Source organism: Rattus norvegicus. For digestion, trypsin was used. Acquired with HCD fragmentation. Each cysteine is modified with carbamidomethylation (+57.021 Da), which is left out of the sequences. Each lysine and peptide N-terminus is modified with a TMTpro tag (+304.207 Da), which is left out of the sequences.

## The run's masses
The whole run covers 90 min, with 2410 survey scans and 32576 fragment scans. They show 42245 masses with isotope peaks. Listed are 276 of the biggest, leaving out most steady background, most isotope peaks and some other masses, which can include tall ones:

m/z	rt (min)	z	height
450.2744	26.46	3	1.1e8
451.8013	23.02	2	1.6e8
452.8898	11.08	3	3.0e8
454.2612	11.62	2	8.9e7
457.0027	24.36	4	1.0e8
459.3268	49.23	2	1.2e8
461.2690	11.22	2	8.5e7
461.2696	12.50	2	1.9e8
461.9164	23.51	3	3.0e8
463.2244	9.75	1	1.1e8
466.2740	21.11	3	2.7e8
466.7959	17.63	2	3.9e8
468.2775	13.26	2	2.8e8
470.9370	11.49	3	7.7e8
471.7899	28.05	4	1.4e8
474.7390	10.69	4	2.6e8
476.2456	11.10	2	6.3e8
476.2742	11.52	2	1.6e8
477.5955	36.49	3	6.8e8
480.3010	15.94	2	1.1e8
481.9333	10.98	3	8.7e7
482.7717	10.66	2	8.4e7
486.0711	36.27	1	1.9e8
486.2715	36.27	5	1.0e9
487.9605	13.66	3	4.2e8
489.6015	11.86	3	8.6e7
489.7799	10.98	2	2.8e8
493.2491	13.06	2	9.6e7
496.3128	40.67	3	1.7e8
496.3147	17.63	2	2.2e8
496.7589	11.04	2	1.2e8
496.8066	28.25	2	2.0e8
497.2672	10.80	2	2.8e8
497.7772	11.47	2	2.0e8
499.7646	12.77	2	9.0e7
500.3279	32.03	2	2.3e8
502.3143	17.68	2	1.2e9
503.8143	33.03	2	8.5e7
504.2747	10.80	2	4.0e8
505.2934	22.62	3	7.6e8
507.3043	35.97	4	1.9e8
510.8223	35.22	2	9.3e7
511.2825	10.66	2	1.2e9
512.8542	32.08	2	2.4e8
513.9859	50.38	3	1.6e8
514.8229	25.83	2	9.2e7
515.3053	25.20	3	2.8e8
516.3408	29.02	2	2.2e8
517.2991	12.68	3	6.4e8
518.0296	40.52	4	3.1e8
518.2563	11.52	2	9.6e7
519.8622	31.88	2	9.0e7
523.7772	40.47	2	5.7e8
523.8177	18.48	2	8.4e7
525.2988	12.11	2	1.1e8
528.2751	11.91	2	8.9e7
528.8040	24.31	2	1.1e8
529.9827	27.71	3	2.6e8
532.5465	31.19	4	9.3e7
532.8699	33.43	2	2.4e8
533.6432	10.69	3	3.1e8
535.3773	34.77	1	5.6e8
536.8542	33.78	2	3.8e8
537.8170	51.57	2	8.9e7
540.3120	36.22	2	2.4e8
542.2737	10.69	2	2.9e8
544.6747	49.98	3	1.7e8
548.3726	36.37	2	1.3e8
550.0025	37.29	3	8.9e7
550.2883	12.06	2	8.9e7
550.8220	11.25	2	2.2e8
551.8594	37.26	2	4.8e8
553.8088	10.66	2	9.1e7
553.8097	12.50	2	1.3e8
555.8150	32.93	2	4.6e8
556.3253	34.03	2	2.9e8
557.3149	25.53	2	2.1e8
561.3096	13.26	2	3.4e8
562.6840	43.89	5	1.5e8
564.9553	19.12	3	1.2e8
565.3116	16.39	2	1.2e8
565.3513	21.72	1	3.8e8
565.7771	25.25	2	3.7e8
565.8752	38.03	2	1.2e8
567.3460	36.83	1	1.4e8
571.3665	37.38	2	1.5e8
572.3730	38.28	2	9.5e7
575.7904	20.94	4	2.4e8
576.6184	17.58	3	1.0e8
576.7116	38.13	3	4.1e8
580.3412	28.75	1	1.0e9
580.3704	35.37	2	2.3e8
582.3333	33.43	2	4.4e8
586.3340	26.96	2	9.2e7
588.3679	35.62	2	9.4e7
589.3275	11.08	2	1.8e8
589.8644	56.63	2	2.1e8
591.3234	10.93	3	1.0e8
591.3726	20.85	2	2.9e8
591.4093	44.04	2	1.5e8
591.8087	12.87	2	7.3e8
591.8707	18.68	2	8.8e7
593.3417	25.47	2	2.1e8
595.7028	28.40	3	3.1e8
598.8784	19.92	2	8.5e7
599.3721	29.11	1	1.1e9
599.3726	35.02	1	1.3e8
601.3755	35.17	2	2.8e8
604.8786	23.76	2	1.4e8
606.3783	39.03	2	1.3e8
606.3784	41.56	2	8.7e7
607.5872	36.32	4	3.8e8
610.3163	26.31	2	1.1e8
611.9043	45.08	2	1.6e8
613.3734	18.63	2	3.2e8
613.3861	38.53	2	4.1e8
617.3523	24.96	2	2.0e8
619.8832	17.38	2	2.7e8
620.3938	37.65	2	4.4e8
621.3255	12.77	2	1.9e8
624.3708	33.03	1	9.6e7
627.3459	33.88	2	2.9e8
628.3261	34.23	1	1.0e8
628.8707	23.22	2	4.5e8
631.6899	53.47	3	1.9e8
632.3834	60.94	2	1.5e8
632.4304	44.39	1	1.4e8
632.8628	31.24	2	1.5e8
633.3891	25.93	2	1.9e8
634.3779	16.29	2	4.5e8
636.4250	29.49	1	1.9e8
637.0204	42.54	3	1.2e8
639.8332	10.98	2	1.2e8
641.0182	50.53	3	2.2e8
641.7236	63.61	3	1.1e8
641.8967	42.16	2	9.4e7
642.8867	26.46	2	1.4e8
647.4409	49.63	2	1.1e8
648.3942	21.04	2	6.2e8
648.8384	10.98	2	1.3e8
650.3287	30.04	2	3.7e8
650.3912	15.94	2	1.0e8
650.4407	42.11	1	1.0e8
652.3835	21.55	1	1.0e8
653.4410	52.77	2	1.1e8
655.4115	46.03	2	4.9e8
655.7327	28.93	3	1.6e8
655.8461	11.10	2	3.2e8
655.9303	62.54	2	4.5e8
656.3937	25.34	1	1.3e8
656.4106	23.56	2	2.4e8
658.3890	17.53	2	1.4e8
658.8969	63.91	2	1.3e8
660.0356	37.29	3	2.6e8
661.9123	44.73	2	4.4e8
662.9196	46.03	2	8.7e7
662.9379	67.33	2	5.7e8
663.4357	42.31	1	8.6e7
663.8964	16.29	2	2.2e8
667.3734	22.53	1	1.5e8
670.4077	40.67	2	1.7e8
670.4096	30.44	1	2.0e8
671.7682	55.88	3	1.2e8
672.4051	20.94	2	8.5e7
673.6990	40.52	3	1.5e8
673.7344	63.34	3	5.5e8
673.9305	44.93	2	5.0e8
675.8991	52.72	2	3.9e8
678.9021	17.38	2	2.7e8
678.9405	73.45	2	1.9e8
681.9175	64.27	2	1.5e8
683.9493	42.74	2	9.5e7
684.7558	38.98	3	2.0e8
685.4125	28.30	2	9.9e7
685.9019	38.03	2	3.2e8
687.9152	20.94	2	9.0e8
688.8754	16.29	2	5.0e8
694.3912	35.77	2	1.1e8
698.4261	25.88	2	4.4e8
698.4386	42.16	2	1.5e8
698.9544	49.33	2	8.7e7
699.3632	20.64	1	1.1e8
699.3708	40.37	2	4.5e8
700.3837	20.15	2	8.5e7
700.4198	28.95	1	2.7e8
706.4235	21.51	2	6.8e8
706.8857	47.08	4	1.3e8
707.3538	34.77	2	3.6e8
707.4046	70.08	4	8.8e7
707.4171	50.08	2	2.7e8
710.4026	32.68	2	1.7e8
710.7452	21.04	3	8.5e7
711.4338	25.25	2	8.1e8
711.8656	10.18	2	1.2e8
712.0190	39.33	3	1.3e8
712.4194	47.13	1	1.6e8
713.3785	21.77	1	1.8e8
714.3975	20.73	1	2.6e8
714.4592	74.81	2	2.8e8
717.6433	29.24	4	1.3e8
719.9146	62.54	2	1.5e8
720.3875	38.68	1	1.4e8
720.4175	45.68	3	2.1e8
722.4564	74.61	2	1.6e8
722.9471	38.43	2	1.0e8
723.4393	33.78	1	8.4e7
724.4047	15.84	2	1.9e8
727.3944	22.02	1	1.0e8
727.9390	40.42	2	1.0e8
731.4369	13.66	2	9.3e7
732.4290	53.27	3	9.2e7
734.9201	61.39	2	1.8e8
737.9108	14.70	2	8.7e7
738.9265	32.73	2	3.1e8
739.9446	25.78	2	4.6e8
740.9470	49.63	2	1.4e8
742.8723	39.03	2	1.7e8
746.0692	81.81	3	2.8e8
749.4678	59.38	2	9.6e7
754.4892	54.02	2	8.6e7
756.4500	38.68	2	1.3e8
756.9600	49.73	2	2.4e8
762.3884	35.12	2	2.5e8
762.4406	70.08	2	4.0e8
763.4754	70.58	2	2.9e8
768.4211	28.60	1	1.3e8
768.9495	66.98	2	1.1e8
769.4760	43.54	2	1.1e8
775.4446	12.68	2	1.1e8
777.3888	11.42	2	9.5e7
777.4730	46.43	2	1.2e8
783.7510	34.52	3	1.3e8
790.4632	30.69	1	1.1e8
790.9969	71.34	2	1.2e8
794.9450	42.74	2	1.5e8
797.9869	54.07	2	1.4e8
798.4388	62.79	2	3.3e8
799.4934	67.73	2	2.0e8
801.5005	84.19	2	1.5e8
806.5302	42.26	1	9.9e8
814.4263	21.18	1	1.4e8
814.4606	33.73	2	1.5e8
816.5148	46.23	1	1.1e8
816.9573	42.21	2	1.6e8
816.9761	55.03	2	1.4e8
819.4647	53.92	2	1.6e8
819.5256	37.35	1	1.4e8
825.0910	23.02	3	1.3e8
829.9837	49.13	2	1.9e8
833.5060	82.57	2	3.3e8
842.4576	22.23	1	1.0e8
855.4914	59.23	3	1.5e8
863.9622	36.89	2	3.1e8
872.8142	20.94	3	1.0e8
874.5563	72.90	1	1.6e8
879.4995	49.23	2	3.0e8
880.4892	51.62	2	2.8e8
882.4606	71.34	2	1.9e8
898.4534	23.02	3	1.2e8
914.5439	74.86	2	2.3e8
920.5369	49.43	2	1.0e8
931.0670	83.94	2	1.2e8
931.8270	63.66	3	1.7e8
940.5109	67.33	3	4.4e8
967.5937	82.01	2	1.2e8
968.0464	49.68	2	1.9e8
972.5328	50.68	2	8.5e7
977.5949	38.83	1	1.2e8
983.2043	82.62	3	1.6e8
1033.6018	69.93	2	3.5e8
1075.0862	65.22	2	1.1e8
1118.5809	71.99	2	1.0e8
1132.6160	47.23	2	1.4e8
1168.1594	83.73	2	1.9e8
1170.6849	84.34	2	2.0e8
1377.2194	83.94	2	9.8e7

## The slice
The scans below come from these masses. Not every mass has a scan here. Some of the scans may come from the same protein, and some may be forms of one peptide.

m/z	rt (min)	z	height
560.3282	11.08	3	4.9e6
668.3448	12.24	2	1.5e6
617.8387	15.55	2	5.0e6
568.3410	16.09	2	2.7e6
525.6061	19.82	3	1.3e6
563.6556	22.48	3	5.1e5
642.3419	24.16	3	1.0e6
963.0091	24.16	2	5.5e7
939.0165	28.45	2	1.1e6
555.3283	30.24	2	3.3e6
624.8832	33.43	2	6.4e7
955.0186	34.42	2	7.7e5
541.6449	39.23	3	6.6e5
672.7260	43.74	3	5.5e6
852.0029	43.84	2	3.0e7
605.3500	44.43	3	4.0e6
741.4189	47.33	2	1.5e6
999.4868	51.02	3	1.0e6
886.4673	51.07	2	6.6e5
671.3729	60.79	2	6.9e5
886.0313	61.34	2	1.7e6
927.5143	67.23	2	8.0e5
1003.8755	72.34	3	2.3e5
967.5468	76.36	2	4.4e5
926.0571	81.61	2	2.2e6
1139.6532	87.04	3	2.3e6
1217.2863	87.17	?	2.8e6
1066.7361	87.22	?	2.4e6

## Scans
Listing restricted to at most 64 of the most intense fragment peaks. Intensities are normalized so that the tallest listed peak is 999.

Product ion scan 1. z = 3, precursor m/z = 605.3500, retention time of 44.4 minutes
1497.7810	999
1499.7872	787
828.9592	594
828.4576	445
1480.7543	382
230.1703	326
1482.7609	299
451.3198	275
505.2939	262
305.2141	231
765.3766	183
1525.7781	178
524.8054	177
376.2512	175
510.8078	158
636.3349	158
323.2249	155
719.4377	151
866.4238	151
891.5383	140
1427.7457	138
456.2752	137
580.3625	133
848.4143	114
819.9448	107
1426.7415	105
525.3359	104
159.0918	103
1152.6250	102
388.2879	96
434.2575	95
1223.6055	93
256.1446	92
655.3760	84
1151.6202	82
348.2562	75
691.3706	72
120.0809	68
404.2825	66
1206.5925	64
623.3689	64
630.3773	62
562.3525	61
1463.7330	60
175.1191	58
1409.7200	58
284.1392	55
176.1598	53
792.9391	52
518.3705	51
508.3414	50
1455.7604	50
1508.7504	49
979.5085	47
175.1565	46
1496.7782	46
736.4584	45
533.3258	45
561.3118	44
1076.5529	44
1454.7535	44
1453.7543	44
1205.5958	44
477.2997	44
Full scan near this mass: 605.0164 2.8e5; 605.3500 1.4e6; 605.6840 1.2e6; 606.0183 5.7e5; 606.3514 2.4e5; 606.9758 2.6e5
ID: AEMETLVREK
Probability correct: 99%
Fragment matches:
305.21 intact tag
348.26 a1
376.25 b1
451.32 y1
477.30 a2
505.29 b2
525.34 y6(2+)
562.35 y2-H2O
580.36 y2
636.33 b3
655.38 y8(2+)
719.44 y3-NH3
736.46 y3
765.38 b4
848.41 b5-H2O
866.42 b5
979.51 b6

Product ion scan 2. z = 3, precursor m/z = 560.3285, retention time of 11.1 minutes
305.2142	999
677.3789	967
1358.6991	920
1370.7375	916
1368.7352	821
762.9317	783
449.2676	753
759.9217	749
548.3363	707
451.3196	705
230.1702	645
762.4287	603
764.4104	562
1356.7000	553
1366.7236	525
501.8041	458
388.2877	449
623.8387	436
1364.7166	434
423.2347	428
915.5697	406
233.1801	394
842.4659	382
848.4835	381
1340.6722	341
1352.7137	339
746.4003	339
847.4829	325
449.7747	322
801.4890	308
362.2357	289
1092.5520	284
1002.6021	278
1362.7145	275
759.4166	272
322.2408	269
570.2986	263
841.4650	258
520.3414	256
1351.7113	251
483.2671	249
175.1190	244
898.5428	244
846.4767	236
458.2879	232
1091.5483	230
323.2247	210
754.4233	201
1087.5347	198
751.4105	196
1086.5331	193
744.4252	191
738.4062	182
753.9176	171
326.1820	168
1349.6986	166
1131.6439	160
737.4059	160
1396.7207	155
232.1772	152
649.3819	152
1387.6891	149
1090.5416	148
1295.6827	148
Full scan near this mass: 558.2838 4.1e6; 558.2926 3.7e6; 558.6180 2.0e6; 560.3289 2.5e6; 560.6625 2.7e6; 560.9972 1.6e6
ID: GSVESPPNRK
Probability correct: 99%
Fragment matches:
305.21 intact tag
362.24 b1
449.27 b2
449.77 y5-NH3(2+)
451.32 y1
458.29 y5(2+)
501.80 y6(2+)
520.34 a3
548.34 b3
649.38 a4
677.38 b4
746.40 b5-H2O
764.41 b5
801.49 y4-NH3
898.54 y5-NH3
915.57 y5
1002.60 y6
1131.64 y7

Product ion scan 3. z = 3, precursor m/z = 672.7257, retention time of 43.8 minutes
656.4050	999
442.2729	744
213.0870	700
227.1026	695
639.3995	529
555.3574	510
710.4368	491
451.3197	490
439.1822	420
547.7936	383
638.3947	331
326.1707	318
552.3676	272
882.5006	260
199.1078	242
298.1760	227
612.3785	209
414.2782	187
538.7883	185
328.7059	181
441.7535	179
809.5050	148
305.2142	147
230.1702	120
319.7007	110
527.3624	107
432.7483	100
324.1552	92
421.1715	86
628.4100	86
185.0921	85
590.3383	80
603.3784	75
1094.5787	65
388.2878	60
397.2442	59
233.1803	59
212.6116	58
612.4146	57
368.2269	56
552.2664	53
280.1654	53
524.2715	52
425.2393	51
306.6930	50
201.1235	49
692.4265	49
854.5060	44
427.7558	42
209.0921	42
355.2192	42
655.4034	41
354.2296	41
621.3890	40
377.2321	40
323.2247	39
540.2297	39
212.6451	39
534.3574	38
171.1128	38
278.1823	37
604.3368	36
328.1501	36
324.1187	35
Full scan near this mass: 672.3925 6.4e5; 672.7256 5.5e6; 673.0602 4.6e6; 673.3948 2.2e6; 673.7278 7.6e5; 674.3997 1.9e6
ID: HLTPEPDIVASTK
Probability correct: 99%
Fragment matches:
171.11 int VA
185.09 int PD-CO
199.11 int TP
209.09 int PE-H2O
213.09 int PD
227.10 int PE
278.18 b2(2+)
305.21 intact tag
319.70 b3-H2O(2+)
324.16 int PEP
326.17 int PDI
328.15 int TPE
328.71 b3(2+)
368.23 b4-H2O(2+)
377.23 b4(2+)
414.28 a1
425.24 int PDIV
432.75 b5-H2O(2+)
439.18 int PEPD
441.75 b5(2+)
442.27 b1
451.32 y1
527.36 a2
534.36 y2-H2O
538.79 b7-H2O(2+)
547.79 b7(2+)
552.27 int PEPDI
552.37 y2
555.36 b2
604.34 b8(2+)
621.39 y3-H2O
628.41 a3
638.39 b3-H2O
639.40 y3
656.41 b3
692.43 y4-H2O
710.44 y4
809.51 y5
854.51 a5
882.50 b5
1094.58 b7

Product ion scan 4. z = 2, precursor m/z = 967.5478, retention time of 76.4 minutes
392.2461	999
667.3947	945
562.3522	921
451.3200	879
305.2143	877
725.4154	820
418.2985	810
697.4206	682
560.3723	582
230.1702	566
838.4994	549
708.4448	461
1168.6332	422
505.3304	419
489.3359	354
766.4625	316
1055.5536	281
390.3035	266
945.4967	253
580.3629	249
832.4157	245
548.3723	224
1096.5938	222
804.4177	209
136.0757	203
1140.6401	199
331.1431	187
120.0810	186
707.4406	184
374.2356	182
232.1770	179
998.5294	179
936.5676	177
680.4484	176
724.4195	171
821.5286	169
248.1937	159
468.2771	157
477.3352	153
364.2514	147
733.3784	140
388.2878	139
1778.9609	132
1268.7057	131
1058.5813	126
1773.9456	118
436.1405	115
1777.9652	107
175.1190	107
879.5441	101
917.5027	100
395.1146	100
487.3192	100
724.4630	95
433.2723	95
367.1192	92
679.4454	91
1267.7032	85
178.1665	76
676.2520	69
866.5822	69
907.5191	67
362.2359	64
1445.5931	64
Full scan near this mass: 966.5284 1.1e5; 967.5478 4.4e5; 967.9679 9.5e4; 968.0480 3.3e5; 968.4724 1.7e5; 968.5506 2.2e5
ID: SLGYLCGLVSEK
Probability correct: 99%
Fragment matches:
136.08 Y immonium
305.21 intact tag
331.14 int LCG
364.25 a1
392.25 b1
451.32 y1
477.34 a2
487.32 b2-H2O
505.33 b2
562.35 b3
580.36 y2
667.39 y3
697.42 a4
725.42 b4
766.46 y4
838.50 b5
879.54 y5
936.57 y6
998.53 b6
1055.55 b7
1096.59 y7
1140.64 a8
1168.63 b8
1267.70 b9
1268.71 b9+i

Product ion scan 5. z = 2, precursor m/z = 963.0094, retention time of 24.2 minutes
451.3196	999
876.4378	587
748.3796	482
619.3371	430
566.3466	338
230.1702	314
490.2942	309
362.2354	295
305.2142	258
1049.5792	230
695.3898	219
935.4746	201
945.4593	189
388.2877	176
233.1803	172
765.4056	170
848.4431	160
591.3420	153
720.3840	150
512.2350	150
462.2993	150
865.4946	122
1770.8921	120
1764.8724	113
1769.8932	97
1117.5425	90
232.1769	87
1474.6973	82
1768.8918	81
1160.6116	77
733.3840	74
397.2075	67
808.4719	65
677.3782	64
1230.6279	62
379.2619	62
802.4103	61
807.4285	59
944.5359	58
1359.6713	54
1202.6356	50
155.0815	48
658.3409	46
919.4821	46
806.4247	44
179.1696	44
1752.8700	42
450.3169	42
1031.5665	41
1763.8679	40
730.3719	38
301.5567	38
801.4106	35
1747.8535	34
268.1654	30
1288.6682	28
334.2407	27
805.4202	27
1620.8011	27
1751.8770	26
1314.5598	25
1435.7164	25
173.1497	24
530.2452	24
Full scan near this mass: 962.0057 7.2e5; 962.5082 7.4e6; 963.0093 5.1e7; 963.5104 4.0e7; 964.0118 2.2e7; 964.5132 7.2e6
ID: GQEEQSPGLEDK
Probability correct: 99%
Fragment matches:
155.08 int PG
268.17 int PGL
305.21 intact tag
334.24 a1
362.24 b1
397.21 int PGLE
451.32 y1
462.30 a2
490.29 b2
512.24 int PGLED
566.35 y2
591.34 a3
619.34 b3
677.38 y3-H2O
695.39 y3
720.38 a4
730.37 b4-H2O
748.38 b4
808.47 y4
848.44 a5
865.49 y5
876.44 b5
944.54 y6-H2O
945.46 b6-H2O
1031.57 y7-H2O
1049.58 y7
1117.54 b8
1160.61 y8-NH3
1202.64 a9
1230.63 b9
1288.67 y9-H2O
1359.67 b10
1435.72 y10
1474.70 b11

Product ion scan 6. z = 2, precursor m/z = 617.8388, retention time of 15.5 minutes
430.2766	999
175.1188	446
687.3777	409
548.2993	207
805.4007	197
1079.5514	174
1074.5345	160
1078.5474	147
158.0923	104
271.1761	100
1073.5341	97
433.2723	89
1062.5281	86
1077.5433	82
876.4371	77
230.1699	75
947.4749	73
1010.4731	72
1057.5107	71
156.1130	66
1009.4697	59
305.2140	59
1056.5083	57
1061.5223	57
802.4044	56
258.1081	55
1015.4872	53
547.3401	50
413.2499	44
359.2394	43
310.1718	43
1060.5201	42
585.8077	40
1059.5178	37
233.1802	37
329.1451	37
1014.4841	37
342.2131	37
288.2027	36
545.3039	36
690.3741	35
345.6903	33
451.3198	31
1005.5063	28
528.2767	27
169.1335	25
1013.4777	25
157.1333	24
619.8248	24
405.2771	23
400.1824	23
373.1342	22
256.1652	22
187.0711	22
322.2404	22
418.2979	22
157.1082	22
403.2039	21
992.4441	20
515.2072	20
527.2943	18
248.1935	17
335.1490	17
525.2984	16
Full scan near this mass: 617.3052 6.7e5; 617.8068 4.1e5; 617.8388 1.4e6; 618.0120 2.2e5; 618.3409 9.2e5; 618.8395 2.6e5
ID: QDAADAALR
Probability correct: 99%
Fragment matches:
157.11 y1-H2O
158.09 y1-NH3
175.12 y1
187.07 int DA
256.17 int AAL
258.11 int DAA
271.18 y2-NH3
288.20 y2
305.21 intact tag
329.15 int AADA
342.21 y3-NH3
359.24 y3
373.13 int DAAD
405.28 a1
413.25 y4-NH3
430.28 y4
433.27 b1
527.29 y5-H2O
528.28 y5-NH3
545.30 y5
548.30 b2
687.38 y7
690.37 b4
802.40 y8
805.40 b5
876.44 b6
947.47 b7

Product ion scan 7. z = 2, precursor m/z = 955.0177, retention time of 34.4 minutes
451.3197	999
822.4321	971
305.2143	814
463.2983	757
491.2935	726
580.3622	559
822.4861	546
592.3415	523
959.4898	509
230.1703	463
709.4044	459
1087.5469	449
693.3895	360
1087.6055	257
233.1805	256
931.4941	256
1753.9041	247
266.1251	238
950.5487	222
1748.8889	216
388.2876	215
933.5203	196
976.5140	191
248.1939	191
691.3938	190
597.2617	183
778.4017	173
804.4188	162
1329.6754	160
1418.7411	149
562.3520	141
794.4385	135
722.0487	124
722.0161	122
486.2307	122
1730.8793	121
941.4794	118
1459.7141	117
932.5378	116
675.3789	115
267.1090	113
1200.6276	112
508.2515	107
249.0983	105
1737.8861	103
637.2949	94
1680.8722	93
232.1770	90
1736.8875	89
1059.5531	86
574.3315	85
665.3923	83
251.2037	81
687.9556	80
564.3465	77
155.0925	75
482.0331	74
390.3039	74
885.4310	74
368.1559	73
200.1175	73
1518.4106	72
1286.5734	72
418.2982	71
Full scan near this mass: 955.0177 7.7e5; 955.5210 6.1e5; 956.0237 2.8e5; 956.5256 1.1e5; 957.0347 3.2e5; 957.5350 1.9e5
ID: WTTEHQLEEK
Probability correct: 99%
Fragment matches:
249.10 int EH-H2O
266.13 int HQ
267.11 int EH
305.21 intact tag
368.16 int TEH
451.32 y1
463.30 a1
491.29 b1
508.25 int EHQL
562.35 y2-H2O
564.35 a2
574.33 b2-H2O
580.36 y2
592.34 b2
665.39 a3
675.38 b3-H2O
691.39 y3-H2O
693.39 b3
709.40 y3
794.44 a4
804.42 b4-H2O
822.43 b4
822.49 y4
931.49 a5
932.54 y5-H2O
933.52 y5-NH3
941.48 b5-H2O
950.55 y5
959.49 b5
1059.55 a6
1087.55 b6
1087.61 y6
1200.63 b7
1329.68 b8
1418.74 y9

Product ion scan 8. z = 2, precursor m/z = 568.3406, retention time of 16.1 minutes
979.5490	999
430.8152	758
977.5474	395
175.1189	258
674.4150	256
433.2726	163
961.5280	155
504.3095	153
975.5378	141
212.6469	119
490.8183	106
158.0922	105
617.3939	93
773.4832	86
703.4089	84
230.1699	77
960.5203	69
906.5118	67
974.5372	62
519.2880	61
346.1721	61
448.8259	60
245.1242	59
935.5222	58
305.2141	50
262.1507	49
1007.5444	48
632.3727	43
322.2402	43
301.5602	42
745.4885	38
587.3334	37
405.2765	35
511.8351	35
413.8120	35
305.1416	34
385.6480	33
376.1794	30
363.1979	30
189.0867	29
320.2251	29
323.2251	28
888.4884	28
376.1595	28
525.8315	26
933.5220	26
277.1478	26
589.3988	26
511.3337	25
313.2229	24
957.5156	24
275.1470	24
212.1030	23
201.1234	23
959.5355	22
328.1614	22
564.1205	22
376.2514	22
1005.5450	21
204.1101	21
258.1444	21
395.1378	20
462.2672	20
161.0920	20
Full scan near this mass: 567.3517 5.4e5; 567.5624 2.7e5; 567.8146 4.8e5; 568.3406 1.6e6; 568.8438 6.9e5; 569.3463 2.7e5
ID: QALGVTSR
Probability correct: 99%
Fragment matches:
158.09 y1-NH3
175.12 y1
245.12 y2-NH3
258.14 int GVT
262.15 y2
305.21 intact tag
346.17 y3-NH3
363.20 y3
405.28 a1
433.27 b1
462.27 y4
504.31 b2
519.29 y5
589.40 a3
617.39 b3
632.37 y6
674.42 b4
703.41 y7
745.49 a5
773.48 b5

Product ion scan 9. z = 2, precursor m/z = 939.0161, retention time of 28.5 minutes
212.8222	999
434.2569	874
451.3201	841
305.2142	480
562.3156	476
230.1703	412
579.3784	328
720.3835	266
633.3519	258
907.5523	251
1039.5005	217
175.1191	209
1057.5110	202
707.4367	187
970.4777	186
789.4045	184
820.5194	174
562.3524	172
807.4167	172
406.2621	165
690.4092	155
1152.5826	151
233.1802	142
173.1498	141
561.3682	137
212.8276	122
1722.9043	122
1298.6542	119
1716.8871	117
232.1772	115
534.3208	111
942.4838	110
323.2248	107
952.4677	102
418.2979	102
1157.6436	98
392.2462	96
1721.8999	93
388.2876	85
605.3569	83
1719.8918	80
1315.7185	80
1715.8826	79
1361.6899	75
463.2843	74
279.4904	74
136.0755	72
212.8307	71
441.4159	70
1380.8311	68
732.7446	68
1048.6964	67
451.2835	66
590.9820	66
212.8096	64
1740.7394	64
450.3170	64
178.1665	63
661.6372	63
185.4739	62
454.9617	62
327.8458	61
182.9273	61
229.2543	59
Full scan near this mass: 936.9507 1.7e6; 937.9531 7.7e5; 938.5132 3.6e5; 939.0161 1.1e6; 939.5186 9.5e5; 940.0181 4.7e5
ID: EQASSYSLQQK
Probability correct: 99%
Fragment matches:
136.08 Y immonium
305.21 intact tag
406.26 a1
434.26 b1
451.32 y1
534.32 a2
561.37 y2-H2O
562.32 b2
562.35 y2-NH3
579.38 y2
605.36 a3
633.35 b3
690.41 y3-NH3
707.44 y3
720.38 b4
789.40 b5-H2O
807.42 b5
820.52 y4
907.55 y5
942.48 a6
952.47 b6-H2O
970.48 b6
1039.50 b7-H2O
1057.51 b7
1152.58 b8-H2O
1157.64 y7
1298.65 b9
1315.72 y9

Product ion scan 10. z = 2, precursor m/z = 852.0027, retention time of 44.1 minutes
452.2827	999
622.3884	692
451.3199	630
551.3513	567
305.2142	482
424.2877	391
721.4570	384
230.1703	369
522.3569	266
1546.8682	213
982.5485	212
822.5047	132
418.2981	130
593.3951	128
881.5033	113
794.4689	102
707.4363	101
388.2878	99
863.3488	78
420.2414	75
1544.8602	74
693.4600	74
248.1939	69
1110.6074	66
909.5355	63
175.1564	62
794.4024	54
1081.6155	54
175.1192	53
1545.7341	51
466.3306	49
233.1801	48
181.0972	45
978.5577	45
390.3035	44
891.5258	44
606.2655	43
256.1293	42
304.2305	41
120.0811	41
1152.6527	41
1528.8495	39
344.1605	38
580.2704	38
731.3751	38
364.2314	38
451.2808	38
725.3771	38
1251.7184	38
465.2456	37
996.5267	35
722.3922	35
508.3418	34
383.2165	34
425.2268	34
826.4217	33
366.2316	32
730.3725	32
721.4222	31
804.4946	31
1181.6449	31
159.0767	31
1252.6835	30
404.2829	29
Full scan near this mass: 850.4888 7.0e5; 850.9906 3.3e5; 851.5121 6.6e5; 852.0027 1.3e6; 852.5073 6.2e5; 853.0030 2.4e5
ID: FVAVTSSNAAK
Probability correct: 99%
Fragment matches:
120.08 F immonium
305.21 intact tag
424.29 a1
451.32 y1
452.28 b1
522.36 y2
551.35 b2
593.40 y3
622.39 b3
693.46 a4
707.44 y4
721.46 b4
794.47 y5
804.49 b5-H2O
822.50 b5
881.50 y6
891.53 b6-H2O
909.54 b6
978.56 b7-H2O
982.55 y7
1081.62 y8
1110.61 b8
1152.65 y9
1181.64 b9
1251.72 y10
1252.68 b10

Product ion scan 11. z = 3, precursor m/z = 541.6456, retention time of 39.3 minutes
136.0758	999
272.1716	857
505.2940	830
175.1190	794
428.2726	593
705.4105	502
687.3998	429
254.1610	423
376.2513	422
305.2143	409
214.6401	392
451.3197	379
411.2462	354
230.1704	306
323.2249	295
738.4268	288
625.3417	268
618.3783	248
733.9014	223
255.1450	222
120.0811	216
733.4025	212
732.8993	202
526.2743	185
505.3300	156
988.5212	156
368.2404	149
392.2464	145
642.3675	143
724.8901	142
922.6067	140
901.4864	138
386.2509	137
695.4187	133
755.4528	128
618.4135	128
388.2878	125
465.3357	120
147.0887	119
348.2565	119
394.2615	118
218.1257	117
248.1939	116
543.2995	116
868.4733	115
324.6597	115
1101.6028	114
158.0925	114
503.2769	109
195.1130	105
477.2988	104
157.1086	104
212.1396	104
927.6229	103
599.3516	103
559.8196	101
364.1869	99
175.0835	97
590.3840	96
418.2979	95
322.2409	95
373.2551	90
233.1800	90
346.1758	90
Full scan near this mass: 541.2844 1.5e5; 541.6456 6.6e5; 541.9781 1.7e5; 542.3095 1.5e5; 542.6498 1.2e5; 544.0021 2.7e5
ID: AELSYLVDRPR
Probability correct: 99%
Fragment matches:
136.08 Y immonium
157.11 y1-H2O
158.09 y1-NH3
175.12 y1
214.64 y3(2+)
254.16 y2-H2O
255.15 y2-NH3
272.17 y2
305.21 intact tag
346.18 int LSY-H2O
348.26 a1
364.19 int LSY
376.25 b1
411.25 y3-NH3
428.27 y3
477.30 a2
503.28 y8(2+)
505.29 b2
526.27 y4-NH3
543.30 y4
559.82 y9(2+)
590.38 a3
618.38 b3
625.34 y5-NH3
642.37 y5
687.40 b4-H2O
705.41 b4
738.43 y6-NH3
755.45 y6
868.47 b5
901.49 y7-NH3
988.52 y8-NH3
1101.60 y9-NH3

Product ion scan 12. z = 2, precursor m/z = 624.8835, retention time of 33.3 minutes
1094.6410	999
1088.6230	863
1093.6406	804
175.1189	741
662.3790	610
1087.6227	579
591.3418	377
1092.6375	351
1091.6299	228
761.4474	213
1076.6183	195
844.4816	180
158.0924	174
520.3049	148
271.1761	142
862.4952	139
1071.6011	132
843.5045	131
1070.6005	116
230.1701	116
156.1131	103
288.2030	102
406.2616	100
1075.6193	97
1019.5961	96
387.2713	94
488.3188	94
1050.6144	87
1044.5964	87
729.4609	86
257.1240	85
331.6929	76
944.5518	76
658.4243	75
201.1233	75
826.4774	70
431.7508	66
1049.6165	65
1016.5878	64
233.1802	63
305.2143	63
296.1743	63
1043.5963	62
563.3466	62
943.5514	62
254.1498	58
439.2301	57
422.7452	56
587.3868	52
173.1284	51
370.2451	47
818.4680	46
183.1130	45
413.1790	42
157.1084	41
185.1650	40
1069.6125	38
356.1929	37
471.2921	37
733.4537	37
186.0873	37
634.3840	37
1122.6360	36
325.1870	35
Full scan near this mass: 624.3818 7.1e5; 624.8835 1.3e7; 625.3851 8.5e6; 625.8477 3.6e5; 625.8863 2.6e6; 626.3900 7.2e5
ID: TNALGSILR
Probability correct: 99%
Fragment matches:
157.11 y1-H2O
158.09 y1-NH3
175.12 y1
271.18 y2-NH3
288.20 y2
305.21 intact tag
356.19 int NALG
406.26 b1
471.29 y4-NH3
488.32 y4
520.30 b2
563.35 a3
591.34 b3
658.42 y6
729.46 y7
733.45 a5
761.45 b5
826.48 y8-NH3
843.50 y8
943.55 b7-H2O

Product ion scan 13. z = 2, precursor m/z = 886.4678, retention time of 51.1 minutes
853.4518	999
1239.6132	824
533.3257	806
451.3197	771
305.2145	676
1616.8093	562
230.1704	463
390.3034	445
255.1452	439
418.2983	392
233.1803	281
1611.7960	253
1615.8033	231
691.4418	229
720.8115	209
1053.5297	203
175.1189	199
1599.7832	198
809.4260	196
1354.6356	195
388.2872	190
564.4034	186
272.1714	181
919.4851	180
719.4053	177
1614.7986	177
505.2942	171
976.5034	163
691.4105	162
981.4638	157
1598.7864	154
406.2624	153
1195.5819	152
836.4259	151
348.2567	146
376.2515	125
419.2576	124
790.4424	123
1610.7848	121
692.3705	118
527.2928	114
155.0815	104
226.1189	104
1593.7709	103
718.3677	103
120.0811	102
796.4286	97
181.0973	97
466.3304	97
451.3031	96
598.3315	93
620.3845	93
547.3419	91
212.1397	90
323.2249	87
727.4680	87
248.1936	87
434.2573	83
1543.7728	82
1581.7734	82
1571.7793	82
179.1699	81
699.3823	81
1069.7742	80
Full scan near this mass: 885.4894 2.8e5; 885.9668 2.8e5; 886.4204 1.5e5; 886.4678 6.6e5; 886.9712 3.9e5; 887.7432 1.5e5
ID: LDWAEGPTAGPTPR
Probability correct: 99%
Fragment matches:
155.08 int GP
175.12 y1
226.12 int AGP
255.15 y2-NH3
272.17 y2
305.21 intact tag
390.30 a1
418.30 b1
527.29 y5
533.33 b2
598.33 y6
691.41 a3
699.38 y7
719.41 b3
790.44 b4
796.43 y8
836.43 y9-NH3
853.45 y9
919.49 b5
976.50 b6
1053.53 y11
1239.61 y12
1354.64 y13

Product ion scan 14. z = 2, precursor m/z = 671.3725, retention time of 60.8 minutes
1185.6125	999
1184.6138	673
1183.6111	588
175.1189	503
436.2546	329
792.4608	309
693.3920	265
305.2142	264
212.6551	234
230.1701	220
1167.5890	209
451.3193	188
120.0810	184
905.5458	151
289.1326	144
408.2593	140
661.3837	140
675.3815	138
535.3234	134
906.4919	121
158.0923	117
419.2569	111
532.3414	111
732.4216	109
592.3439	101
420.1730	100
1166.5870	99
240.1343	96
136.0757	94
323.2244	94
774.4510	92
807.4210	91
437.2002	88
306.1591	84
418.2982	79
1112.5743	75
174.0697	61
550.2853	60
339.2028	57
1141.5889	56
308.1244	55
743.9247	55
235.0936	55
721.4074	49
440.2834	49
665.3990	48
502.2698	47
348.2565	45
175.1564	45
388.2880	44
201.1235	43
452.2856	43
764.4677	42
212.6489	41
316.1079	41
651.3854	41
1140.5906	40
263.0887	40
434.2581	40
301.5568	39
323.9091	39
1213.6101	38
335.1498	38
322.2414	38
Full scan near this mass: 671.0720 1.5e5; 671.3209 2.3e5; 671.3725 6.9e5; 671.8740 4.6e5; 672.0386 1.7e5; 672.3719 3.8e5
ID: MVGTVIMMR
Probability correct: 99%
Fragment matches:
158.09 y1-NH3
175.12 y1
289.13 y2-NH3
305.21 intact tag
306.16 y2
408.26 a1
420.17 y3-NH3
436.25 b1
437.20 y3
535.32 b2
550.29 y4
592.34 b3
665.40 a4
675.38 b4-H2O
693.39 b4
764.47 a5
774.45 b5-H2O
792.46 b5
807.42 y7
905.55 b6
906.49 y8

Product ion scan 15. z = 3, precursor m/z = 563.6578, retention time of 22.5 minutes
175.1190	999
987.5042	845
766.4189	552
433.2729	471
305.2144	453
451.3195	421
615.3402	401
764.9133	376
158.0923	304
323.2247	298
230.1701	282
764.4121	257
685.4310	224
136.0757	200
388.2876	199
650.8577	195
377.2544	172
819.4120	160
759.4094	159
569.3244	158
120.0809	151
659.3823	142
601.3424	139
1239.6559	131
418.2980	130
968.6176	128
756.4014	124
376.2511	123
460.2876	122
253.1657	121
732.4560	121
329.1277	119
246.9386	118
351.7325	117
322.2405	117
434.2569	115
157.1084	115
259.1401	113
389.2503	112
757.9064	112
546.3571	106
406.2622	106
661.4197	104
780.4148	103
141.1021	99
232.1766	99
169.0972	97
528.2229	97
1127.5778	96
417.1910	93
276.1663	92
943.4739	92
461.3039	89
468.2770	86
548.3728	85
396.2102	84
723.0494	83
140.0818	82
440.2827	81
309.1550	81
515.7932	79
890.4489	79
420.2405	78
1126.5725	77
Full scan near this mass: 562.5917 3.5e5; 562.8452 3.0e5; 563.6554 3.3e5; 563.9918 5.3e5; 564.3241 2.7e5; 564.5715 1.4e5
ID: QLRPACAQALTR
Probability correct: 99%
Fragment matches:
141.10 int PA-CO
157.11 y1-H2O
158.09 y1-NH3
169.10 int PA
175.12 y1
259.14 y2-NH3
276.17 y2
305.21 intact tag
329.13 int PAC
351.73 b3(2+)
389.25 y3
433.27 b1
460.29 y4
515.79 b6(2+)
528.22 int PACAQ
546.36 b2
615.34 b8(2+)
650.86 b9(2+)
659.38 y6
685.43 b3-NH3
819.41 y7
890.45 y8
987.50 y9
1126.57 y10-NH3
1127.58 y10-NH3+i
1239.66 y11-NH3

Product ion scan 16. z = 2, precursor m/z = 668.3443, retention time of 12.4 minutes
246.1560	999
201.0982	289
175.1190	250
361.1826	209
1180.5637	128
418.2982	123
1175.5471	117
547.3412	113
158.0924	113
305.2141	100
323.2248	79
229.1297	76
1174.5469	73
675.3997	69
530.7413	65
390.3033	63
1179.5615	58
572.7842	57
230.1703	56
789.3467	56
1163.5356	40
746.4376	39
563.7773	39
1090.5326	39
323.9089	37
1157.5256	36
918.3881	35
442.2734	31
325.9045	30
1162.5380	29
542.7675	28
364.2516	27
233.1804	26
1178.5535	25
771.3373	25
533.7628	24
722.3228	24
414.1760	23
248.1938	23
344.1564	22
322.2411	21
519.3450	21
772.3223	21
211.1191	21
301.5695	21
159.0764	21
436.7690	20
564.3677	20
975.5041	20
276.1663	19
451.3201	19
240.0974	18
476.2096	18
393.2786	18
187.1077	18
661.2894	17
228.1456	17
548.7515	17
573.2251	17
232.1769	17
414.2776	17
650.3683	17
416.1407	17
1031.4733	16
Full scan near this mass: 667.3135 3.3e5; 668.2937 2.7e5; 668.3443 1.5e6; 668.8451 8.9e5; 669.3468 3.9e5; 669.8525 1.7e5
ID: LEQANDDAR
Probability correct: 99%
Fragment matches:
158.09 y1-NH3
175.12 y1
228.15 y2-H2O
229.13 y2-NH3
246.16 y2
305.21 intact tag
344.16 y3-NH3
361.18 y3
390.30 a1
416.14 int ANDD
418.30 b1
476.21 y4
519.35 a2
547.34 b2
573.23 y5-NH3
661.29 y6
675.40 b3
746.44 b4
771.34 y7-H2O
772.32 y7-NH3
789.35 y7
918.39 y8
975.50 b6
1090.53 b7

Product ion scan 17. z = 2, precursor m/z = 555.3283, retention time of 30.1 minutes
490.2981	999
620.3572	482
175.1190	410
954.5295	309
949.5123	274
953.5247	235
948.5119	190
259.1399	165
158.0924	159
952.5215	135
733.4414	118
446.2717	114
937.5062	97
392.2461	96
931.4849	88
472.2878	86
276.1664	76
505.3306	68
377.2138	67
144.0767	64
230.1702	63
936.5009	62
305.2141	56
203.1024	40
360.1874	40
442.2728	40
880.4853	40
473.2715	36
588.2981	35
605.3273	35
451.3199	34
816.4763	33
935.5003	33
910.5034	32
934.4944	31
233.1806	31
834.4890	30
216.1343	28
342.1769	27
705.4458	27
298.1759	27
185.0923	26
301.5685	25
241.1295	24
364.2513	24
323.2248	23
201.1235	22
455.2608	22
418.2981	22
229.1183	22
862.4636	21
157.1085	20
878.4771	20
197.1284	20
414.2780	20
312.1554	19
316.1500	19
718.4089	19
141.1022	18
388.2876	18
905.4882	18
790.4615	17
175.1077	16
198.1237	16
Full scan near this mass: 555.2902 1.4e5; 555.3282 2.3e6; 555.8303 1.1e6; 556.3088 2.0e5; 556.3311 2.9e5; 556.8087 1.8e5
ID: SLDLTTR
Probability correct: 98%
Fragment matches:
157.11 y1-H2O
158.09 y1-NH3
175.11 int TT-CO
175.12 y1
185.09 int TT-H2O
201.12 int LD-CO
203.10 int TT
229.12 int LD
259.14 y2-NH3
276.17 y2
305.21 intact tag
360.19 y3-NH3
364.25 a1
377.21 y3
392.25 b1
472.29 y4-H2O
473.27 y4-NH3
490.30 y4
505.33 b2
588.30 y5-NH3
605.33 y5
620.36 b3
705.45 a4
718.41 y6
733.44 b4
816.48 b5-H2O
834.49 b5

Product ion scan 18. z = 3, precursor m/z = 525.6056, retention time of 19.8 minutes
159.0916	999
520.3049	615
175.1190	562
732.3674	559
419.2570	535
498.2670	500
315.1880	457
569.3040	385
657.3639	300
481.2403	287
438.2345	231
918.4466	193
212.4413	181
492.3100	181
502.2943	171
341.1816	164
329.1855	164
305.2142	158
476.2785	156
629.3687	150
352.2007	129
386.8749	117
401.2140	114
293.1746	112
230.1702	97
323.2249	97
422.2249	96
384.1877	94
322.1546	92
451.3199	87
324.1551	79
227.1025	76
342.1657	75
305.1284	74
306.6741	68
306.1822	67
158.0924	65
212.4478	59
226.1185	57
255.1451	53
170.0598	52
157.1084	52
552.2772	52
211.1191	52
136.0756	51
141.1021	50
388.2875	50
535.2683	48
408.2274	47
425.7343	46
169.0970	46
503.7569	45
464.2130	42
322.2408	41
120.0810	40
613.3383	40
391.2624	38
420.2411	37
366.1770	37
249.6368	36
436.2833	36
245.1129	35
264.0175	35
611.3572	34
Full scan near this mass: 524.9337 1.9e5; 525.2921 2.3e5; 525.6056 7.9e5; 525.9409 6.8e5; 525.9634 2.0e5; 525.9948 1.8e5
ID: NTHWYAPPER
Probability correct: 99%
Fragment matches:
136.08 Y immonium
141.10 int AP-CO
157.11 y1-H2O
158.09 y1-NH3
159.09 W immonium
169.10 int AP
175.12 y1
227.10 int PE
249.64 y4(2+)
305.21 intact tag
324.16 int PPE
329.19 b3(2+)
384.19 y3-NH3
391.26 a1
401.21 y3
419.26 b1
422.22 b4(2+)
481.24 y4-NH3
492.31 a2
498.27 y4
502.29 b2-H2O
503.76 b5(2+)
520.30 b2
552.28 y5-NH3
569.30 y5
629.37 a3
657.36 b3
732.37 y6
918.45 y7

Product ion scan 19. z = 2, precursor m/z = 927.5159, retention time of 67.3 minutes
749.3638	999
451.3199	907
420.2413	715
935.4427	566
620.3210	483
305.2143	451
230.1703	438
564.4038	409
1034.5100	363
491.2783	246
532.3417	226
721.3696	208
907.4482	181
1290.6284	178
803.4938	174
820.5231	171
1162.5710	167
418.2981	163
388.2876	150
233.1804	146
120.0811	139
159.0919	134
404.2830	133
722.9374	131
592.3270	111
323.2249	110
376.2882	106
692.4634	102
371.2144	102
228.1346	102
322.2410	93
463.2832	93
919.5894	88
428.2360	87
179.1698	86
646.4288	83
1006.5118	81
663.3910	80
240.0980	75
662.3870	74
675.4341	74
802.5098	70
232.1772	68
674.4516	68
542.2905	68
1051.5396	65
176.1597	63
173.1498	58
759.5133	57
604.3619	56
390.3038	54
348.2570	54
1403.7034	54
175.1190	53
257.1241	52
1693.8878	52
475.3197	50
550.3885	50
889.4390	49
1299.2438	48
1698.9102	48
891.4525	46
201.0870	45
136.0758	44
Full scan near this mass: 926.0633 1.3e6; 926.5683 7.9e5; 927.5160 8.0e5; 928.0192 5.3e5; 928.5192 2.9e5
ID: DAEEWVQQLK
Probability correct: 99%
Fragment matches:
159.09 W immonium
201.09 int AE
228.13 int VQ
257.12 int QQ
305.21 intact tag
420.24 b1
451.32 y1
463.28 a2
491.28 b2
564.40 y2
592.33 a3
620.32 b3
674.45 y3-H2O
675.43 y3-NH3
692.46 y3
721.37 a4
749.36 b4
802.51 y4-H2O
803.49 y4-NH3
820.52 y4
907.45 a5
919.59 y5
935.44 b5
1006.51 a6
1034.51 b6
1162.57 b7
1290.63 b8
1403.70 b9

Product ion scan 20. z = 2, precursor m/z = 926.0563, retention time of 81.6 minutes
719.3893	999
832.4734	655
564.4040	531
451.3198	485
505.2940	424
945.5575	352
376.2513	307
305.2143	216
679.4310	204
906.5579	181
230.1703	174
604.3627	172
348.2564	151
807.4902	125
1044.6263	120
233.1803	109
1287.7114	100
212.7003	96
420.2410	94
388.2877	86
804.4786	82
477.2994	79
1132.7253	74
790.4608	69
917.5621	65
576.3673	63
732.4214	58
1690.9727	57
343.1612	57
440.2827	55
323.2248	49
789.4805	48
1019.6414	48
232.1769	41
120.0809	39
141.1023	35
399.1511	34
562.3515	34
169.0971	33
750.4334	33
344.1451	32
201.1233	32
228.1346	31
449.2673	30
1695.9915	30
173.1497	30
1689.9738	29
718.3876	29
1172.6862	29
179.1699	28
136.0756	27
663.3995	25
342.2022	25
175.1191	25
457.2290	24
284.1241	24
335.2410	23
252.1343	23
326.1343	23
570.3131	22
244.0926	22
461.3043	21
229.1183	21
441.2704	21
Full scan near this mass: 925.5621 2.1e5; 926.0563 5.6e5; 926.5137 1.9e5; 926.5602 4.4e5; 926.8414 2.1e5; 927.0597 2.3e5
ID: AEVDLIVQDLK
Probability correct: 99%
Fragment matches:
201.12 int EV-CO
228.13 int VQ
229.12 int EV
244.09 int QD
305.21 intact tag
326.13 int EVD-H2O
342.20 int DLI
343.16 int VQD
344.15 int EVD
348.26 a1
376.25 b1
441.27 int VDLI
451.32 y1
457.23 int EVDL
477.30 a2
505.29 b2
564.40 y2
576.37 a3
604.36 b3
679.43 y3
719.39 b4
789.48 y4-H2O
790.46 y4-NH3
804.48 a5
807.49 y4
832.47 b5
906.56 y5
917.56 a6
945.56 b6
1019.64 y6
1044.63 b7
1132.73 y7
1172.69 b8
1287.71 b9

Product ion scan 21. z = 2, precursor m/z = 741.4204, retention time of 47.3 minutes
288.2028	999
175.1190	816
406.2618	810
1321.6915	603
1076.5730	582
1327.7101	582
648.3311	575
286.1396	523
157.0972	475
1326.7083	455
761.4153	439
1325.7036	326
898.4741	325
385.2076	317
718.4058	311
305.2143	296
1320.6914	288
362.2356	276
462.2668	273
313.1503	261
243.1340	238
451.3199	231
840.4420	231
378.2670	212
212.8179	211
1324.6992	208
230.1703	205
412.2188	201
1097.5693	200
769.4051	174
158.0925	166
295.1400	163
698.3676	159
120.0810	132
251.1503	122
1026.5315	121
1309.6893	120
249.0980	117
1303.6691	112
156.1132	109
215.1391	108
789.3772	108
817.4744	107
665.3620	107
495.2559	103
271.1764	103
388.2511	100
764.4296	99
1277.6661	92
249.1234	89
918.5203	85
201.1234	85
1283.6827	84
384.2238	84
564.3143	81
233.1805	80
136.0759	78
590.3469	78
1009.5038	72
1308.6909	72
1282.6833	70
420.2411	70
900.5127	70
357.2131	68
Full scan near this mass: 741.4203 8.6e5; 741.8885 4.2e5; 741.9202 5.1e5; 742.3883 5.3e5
ID: TPSQVTFEIR
Probability correct: 99%
Fragment matches:
120.08 F immonium
158.09 y1-NH3
175.12 y1
271.18 y2-NH3
288.20 y2
295.14 int PSQ-H2O
305.21 intact tag
313.15 int PSQ
378.27 a1
406.26 b1
412.22 int PSQV
564.31 y4
590.35 b3
648.33 y5-NH3
665.36 y5
718.41 b4
764.43 y6
817.47 b5
900.51 b6-H2O
918.52 b6
1076.57 y9

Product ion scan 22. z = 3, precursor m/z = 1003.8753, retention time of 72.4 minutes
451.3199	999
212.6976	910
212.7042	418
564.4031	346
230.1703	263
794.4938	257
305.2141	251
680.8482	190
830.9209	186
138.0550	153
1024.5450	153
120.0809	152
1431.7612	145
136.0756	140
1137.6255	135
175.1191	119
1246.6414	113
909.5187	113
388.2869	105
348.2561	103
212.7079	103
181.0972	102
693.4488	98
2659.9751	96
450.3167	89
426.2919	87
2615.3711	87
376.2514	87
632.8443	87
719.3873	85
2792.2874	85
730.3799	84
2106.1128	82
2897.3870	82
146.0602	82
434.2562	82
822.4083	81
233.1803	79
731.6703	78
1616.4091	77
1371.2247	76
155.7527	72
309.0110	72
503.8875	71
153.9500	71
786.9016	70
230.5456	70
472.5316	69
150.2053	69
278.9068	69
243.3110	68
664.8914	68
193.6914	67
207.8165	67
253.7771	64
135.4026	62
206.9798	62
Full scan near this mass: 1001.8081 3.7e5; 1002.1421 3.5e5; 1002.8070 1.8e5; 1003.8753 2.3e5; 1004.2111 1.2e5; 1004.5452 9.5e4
ID: WRVENQENVSNLVIDDTELK
Probability correct: 99%
Fragment matches:
305.21 intact tag
451.32 y1
564.40 y2
680.85 b8(2+)
693.45 y3
730.38 b9(2+)
794.49 y4
822.41 b11-NH3(2+)
830.92 b11(2+)
909.52 y5
1024.55 y6
1137.63 y7
1246.64 b7

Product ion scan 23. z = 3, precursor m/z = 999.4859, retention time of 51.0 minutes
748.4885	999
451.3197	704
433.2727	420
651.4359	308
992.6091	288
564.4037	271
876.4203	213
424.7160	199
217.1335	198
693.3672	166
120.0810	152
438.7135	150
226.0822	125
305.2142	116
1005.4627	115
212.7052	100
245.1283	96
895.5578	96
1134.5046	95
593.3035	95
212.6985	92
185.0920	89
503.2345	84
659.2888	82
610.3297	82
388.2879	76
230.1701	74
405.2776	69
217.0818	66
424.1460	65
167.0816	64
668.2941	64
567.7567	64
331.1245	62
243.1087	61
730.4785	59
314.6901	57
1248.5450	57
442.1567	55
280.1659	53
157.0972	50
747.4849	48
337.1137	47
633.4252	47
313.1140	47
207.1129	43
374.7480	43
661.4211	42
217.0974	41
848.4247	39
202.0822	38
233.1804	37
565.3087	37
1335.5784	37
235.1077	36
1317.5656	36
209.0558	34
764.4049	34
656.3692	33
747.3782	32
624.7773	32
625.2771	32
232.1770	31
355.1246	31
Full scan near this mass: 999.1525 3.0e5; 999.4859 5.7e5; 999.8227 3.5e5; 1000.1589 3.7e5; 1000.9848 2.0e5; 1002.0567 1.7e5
ID: QCM[Oxidation]AEEENSFSENQPFPSLK
Probability correct: 90%
Fragment matches:
120.08 F immonium
157.10 int PS-CO
167.08 int PS-H2O
185.09 int PS
202.08 int NS
207.11 int SF-CO
217.08 int SE
217.10 int SF-H2O
217.13 int PF-CO
235.11 int SF
243.11 int NQ
245.13 int PF
305.21 intact tag
313.11 int ENS-H2O
331.12 int ENS
374.75 y4(2+)
405.28 a1
433.27 b1
451.32 y1
564.40 y2
565.31 a2
593.30 b2
633.43 y3-H2O
651.44 y3
730.48 y4-H2O
747.38 b4-CH4SO
748.49 y4
876.42 b5-CH4SO
895.56 y5
992.61 y6
1005.46 b6-CH4SO
1134.50 b7-CH4SO
1248.55 b8-CH4SO
1335.58 b9-CH4SO

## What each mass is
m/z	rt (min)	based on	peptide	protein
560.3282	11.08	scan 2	GSVESPPNRK	Scly
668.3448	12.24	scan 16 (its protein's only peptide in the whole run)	LEQANDDAR	Trappc5 (rests on one peptide)
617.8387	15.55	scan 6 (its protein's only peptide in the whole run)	QDAADAALR	Adar (rests on one peptide)
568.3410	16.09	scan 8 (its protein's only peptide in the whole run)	QALGVTSR	Slc25a23 (rests on one peptide)
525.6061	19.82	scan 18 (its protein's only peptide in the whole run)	NTHWYAPPER	Cldnd1 (rests on one peptide)
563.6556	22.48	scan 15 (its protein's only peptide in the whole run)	QLRPACAQALTR	Rhot2 (rests on one peptide)
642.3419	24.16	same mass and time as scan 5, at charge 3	GQEEQSPGLEDK	Rtn1
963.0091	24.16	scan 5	GQEEQSPGLEDK	Rtn1
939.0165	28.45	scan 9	EQASSYSLQQK	Ccdc51
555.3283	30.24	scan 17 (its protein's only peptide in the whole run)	SLDLTTR	Arhgef11 (rests on one peptide)
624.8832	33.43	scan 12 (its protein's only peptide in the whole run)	TNALGSILR	Nars2 (rests on one peptide)
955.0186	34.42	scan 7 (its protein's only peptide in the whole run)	WTTEHQLEEK	Coro2a (rests on one peptide)
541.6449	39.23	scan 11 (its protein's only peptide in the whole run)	AELSYLVDRPR	Pcdh10 (rests on one peptide)
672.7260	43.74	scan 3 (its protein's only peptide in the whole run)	HLTPEPDIVASTK	Wdr44 (rests on one peptide)
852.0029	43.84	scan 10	FVAVTSSNAAK	Dpysl5
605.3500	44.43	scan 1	AEMETLVREK	Dpysl5
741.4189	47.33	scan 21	TPSQVTFEIR	Gpcpd1
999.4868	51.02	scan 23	QCM[Oxidation]AEEENSFSENQPFPSLK	Gpcpd1
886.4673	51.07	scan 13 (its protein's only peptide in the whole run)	LDWAEGPTAGPTPR	Fhip1b (rests on one peptide)
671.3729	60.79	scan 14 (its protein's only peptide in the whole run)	MVGTVIMMR	Hpcal4 (rests on one peptide)
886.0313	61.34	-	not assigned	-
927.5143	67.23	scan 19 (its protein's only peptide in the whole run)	DAEEWVQQLK	Skap2 (rests on one peptide)
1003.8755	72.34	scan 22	WRVENQENVSNLVIDDTELK	Cap1
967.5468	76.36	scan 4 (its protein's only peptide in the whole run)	SLGYLCGLVSEK	Trappc10 (rests on one peptide)
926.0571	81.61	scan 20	AEVDLIVQDLK	Scly
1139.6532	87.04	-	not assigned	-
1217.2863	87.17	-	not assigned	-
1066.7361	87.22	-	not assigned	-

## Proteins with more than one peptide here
- Scans 1 and 10: 2 peptides of Dihydropyrimidinase-related protein 5 (Dpysl5, Q9JHU0). These scans cover residues 143-152 and 373-383 of its 564 residues.
- Scans 2 and 20: 2 peptides of Selenocysteine lyase (Scly, Q68FT9). These scans cover residues 10-19 and 412-422 of its 432 residues.
- Scans 21 and 23: 2 peptides of Glycerophosphocholine phosphodiesterase GPCPD1 (Gpcpd1, Q80VJ4). These scans cover residues 2-11 and 423-442 of its 672 residues.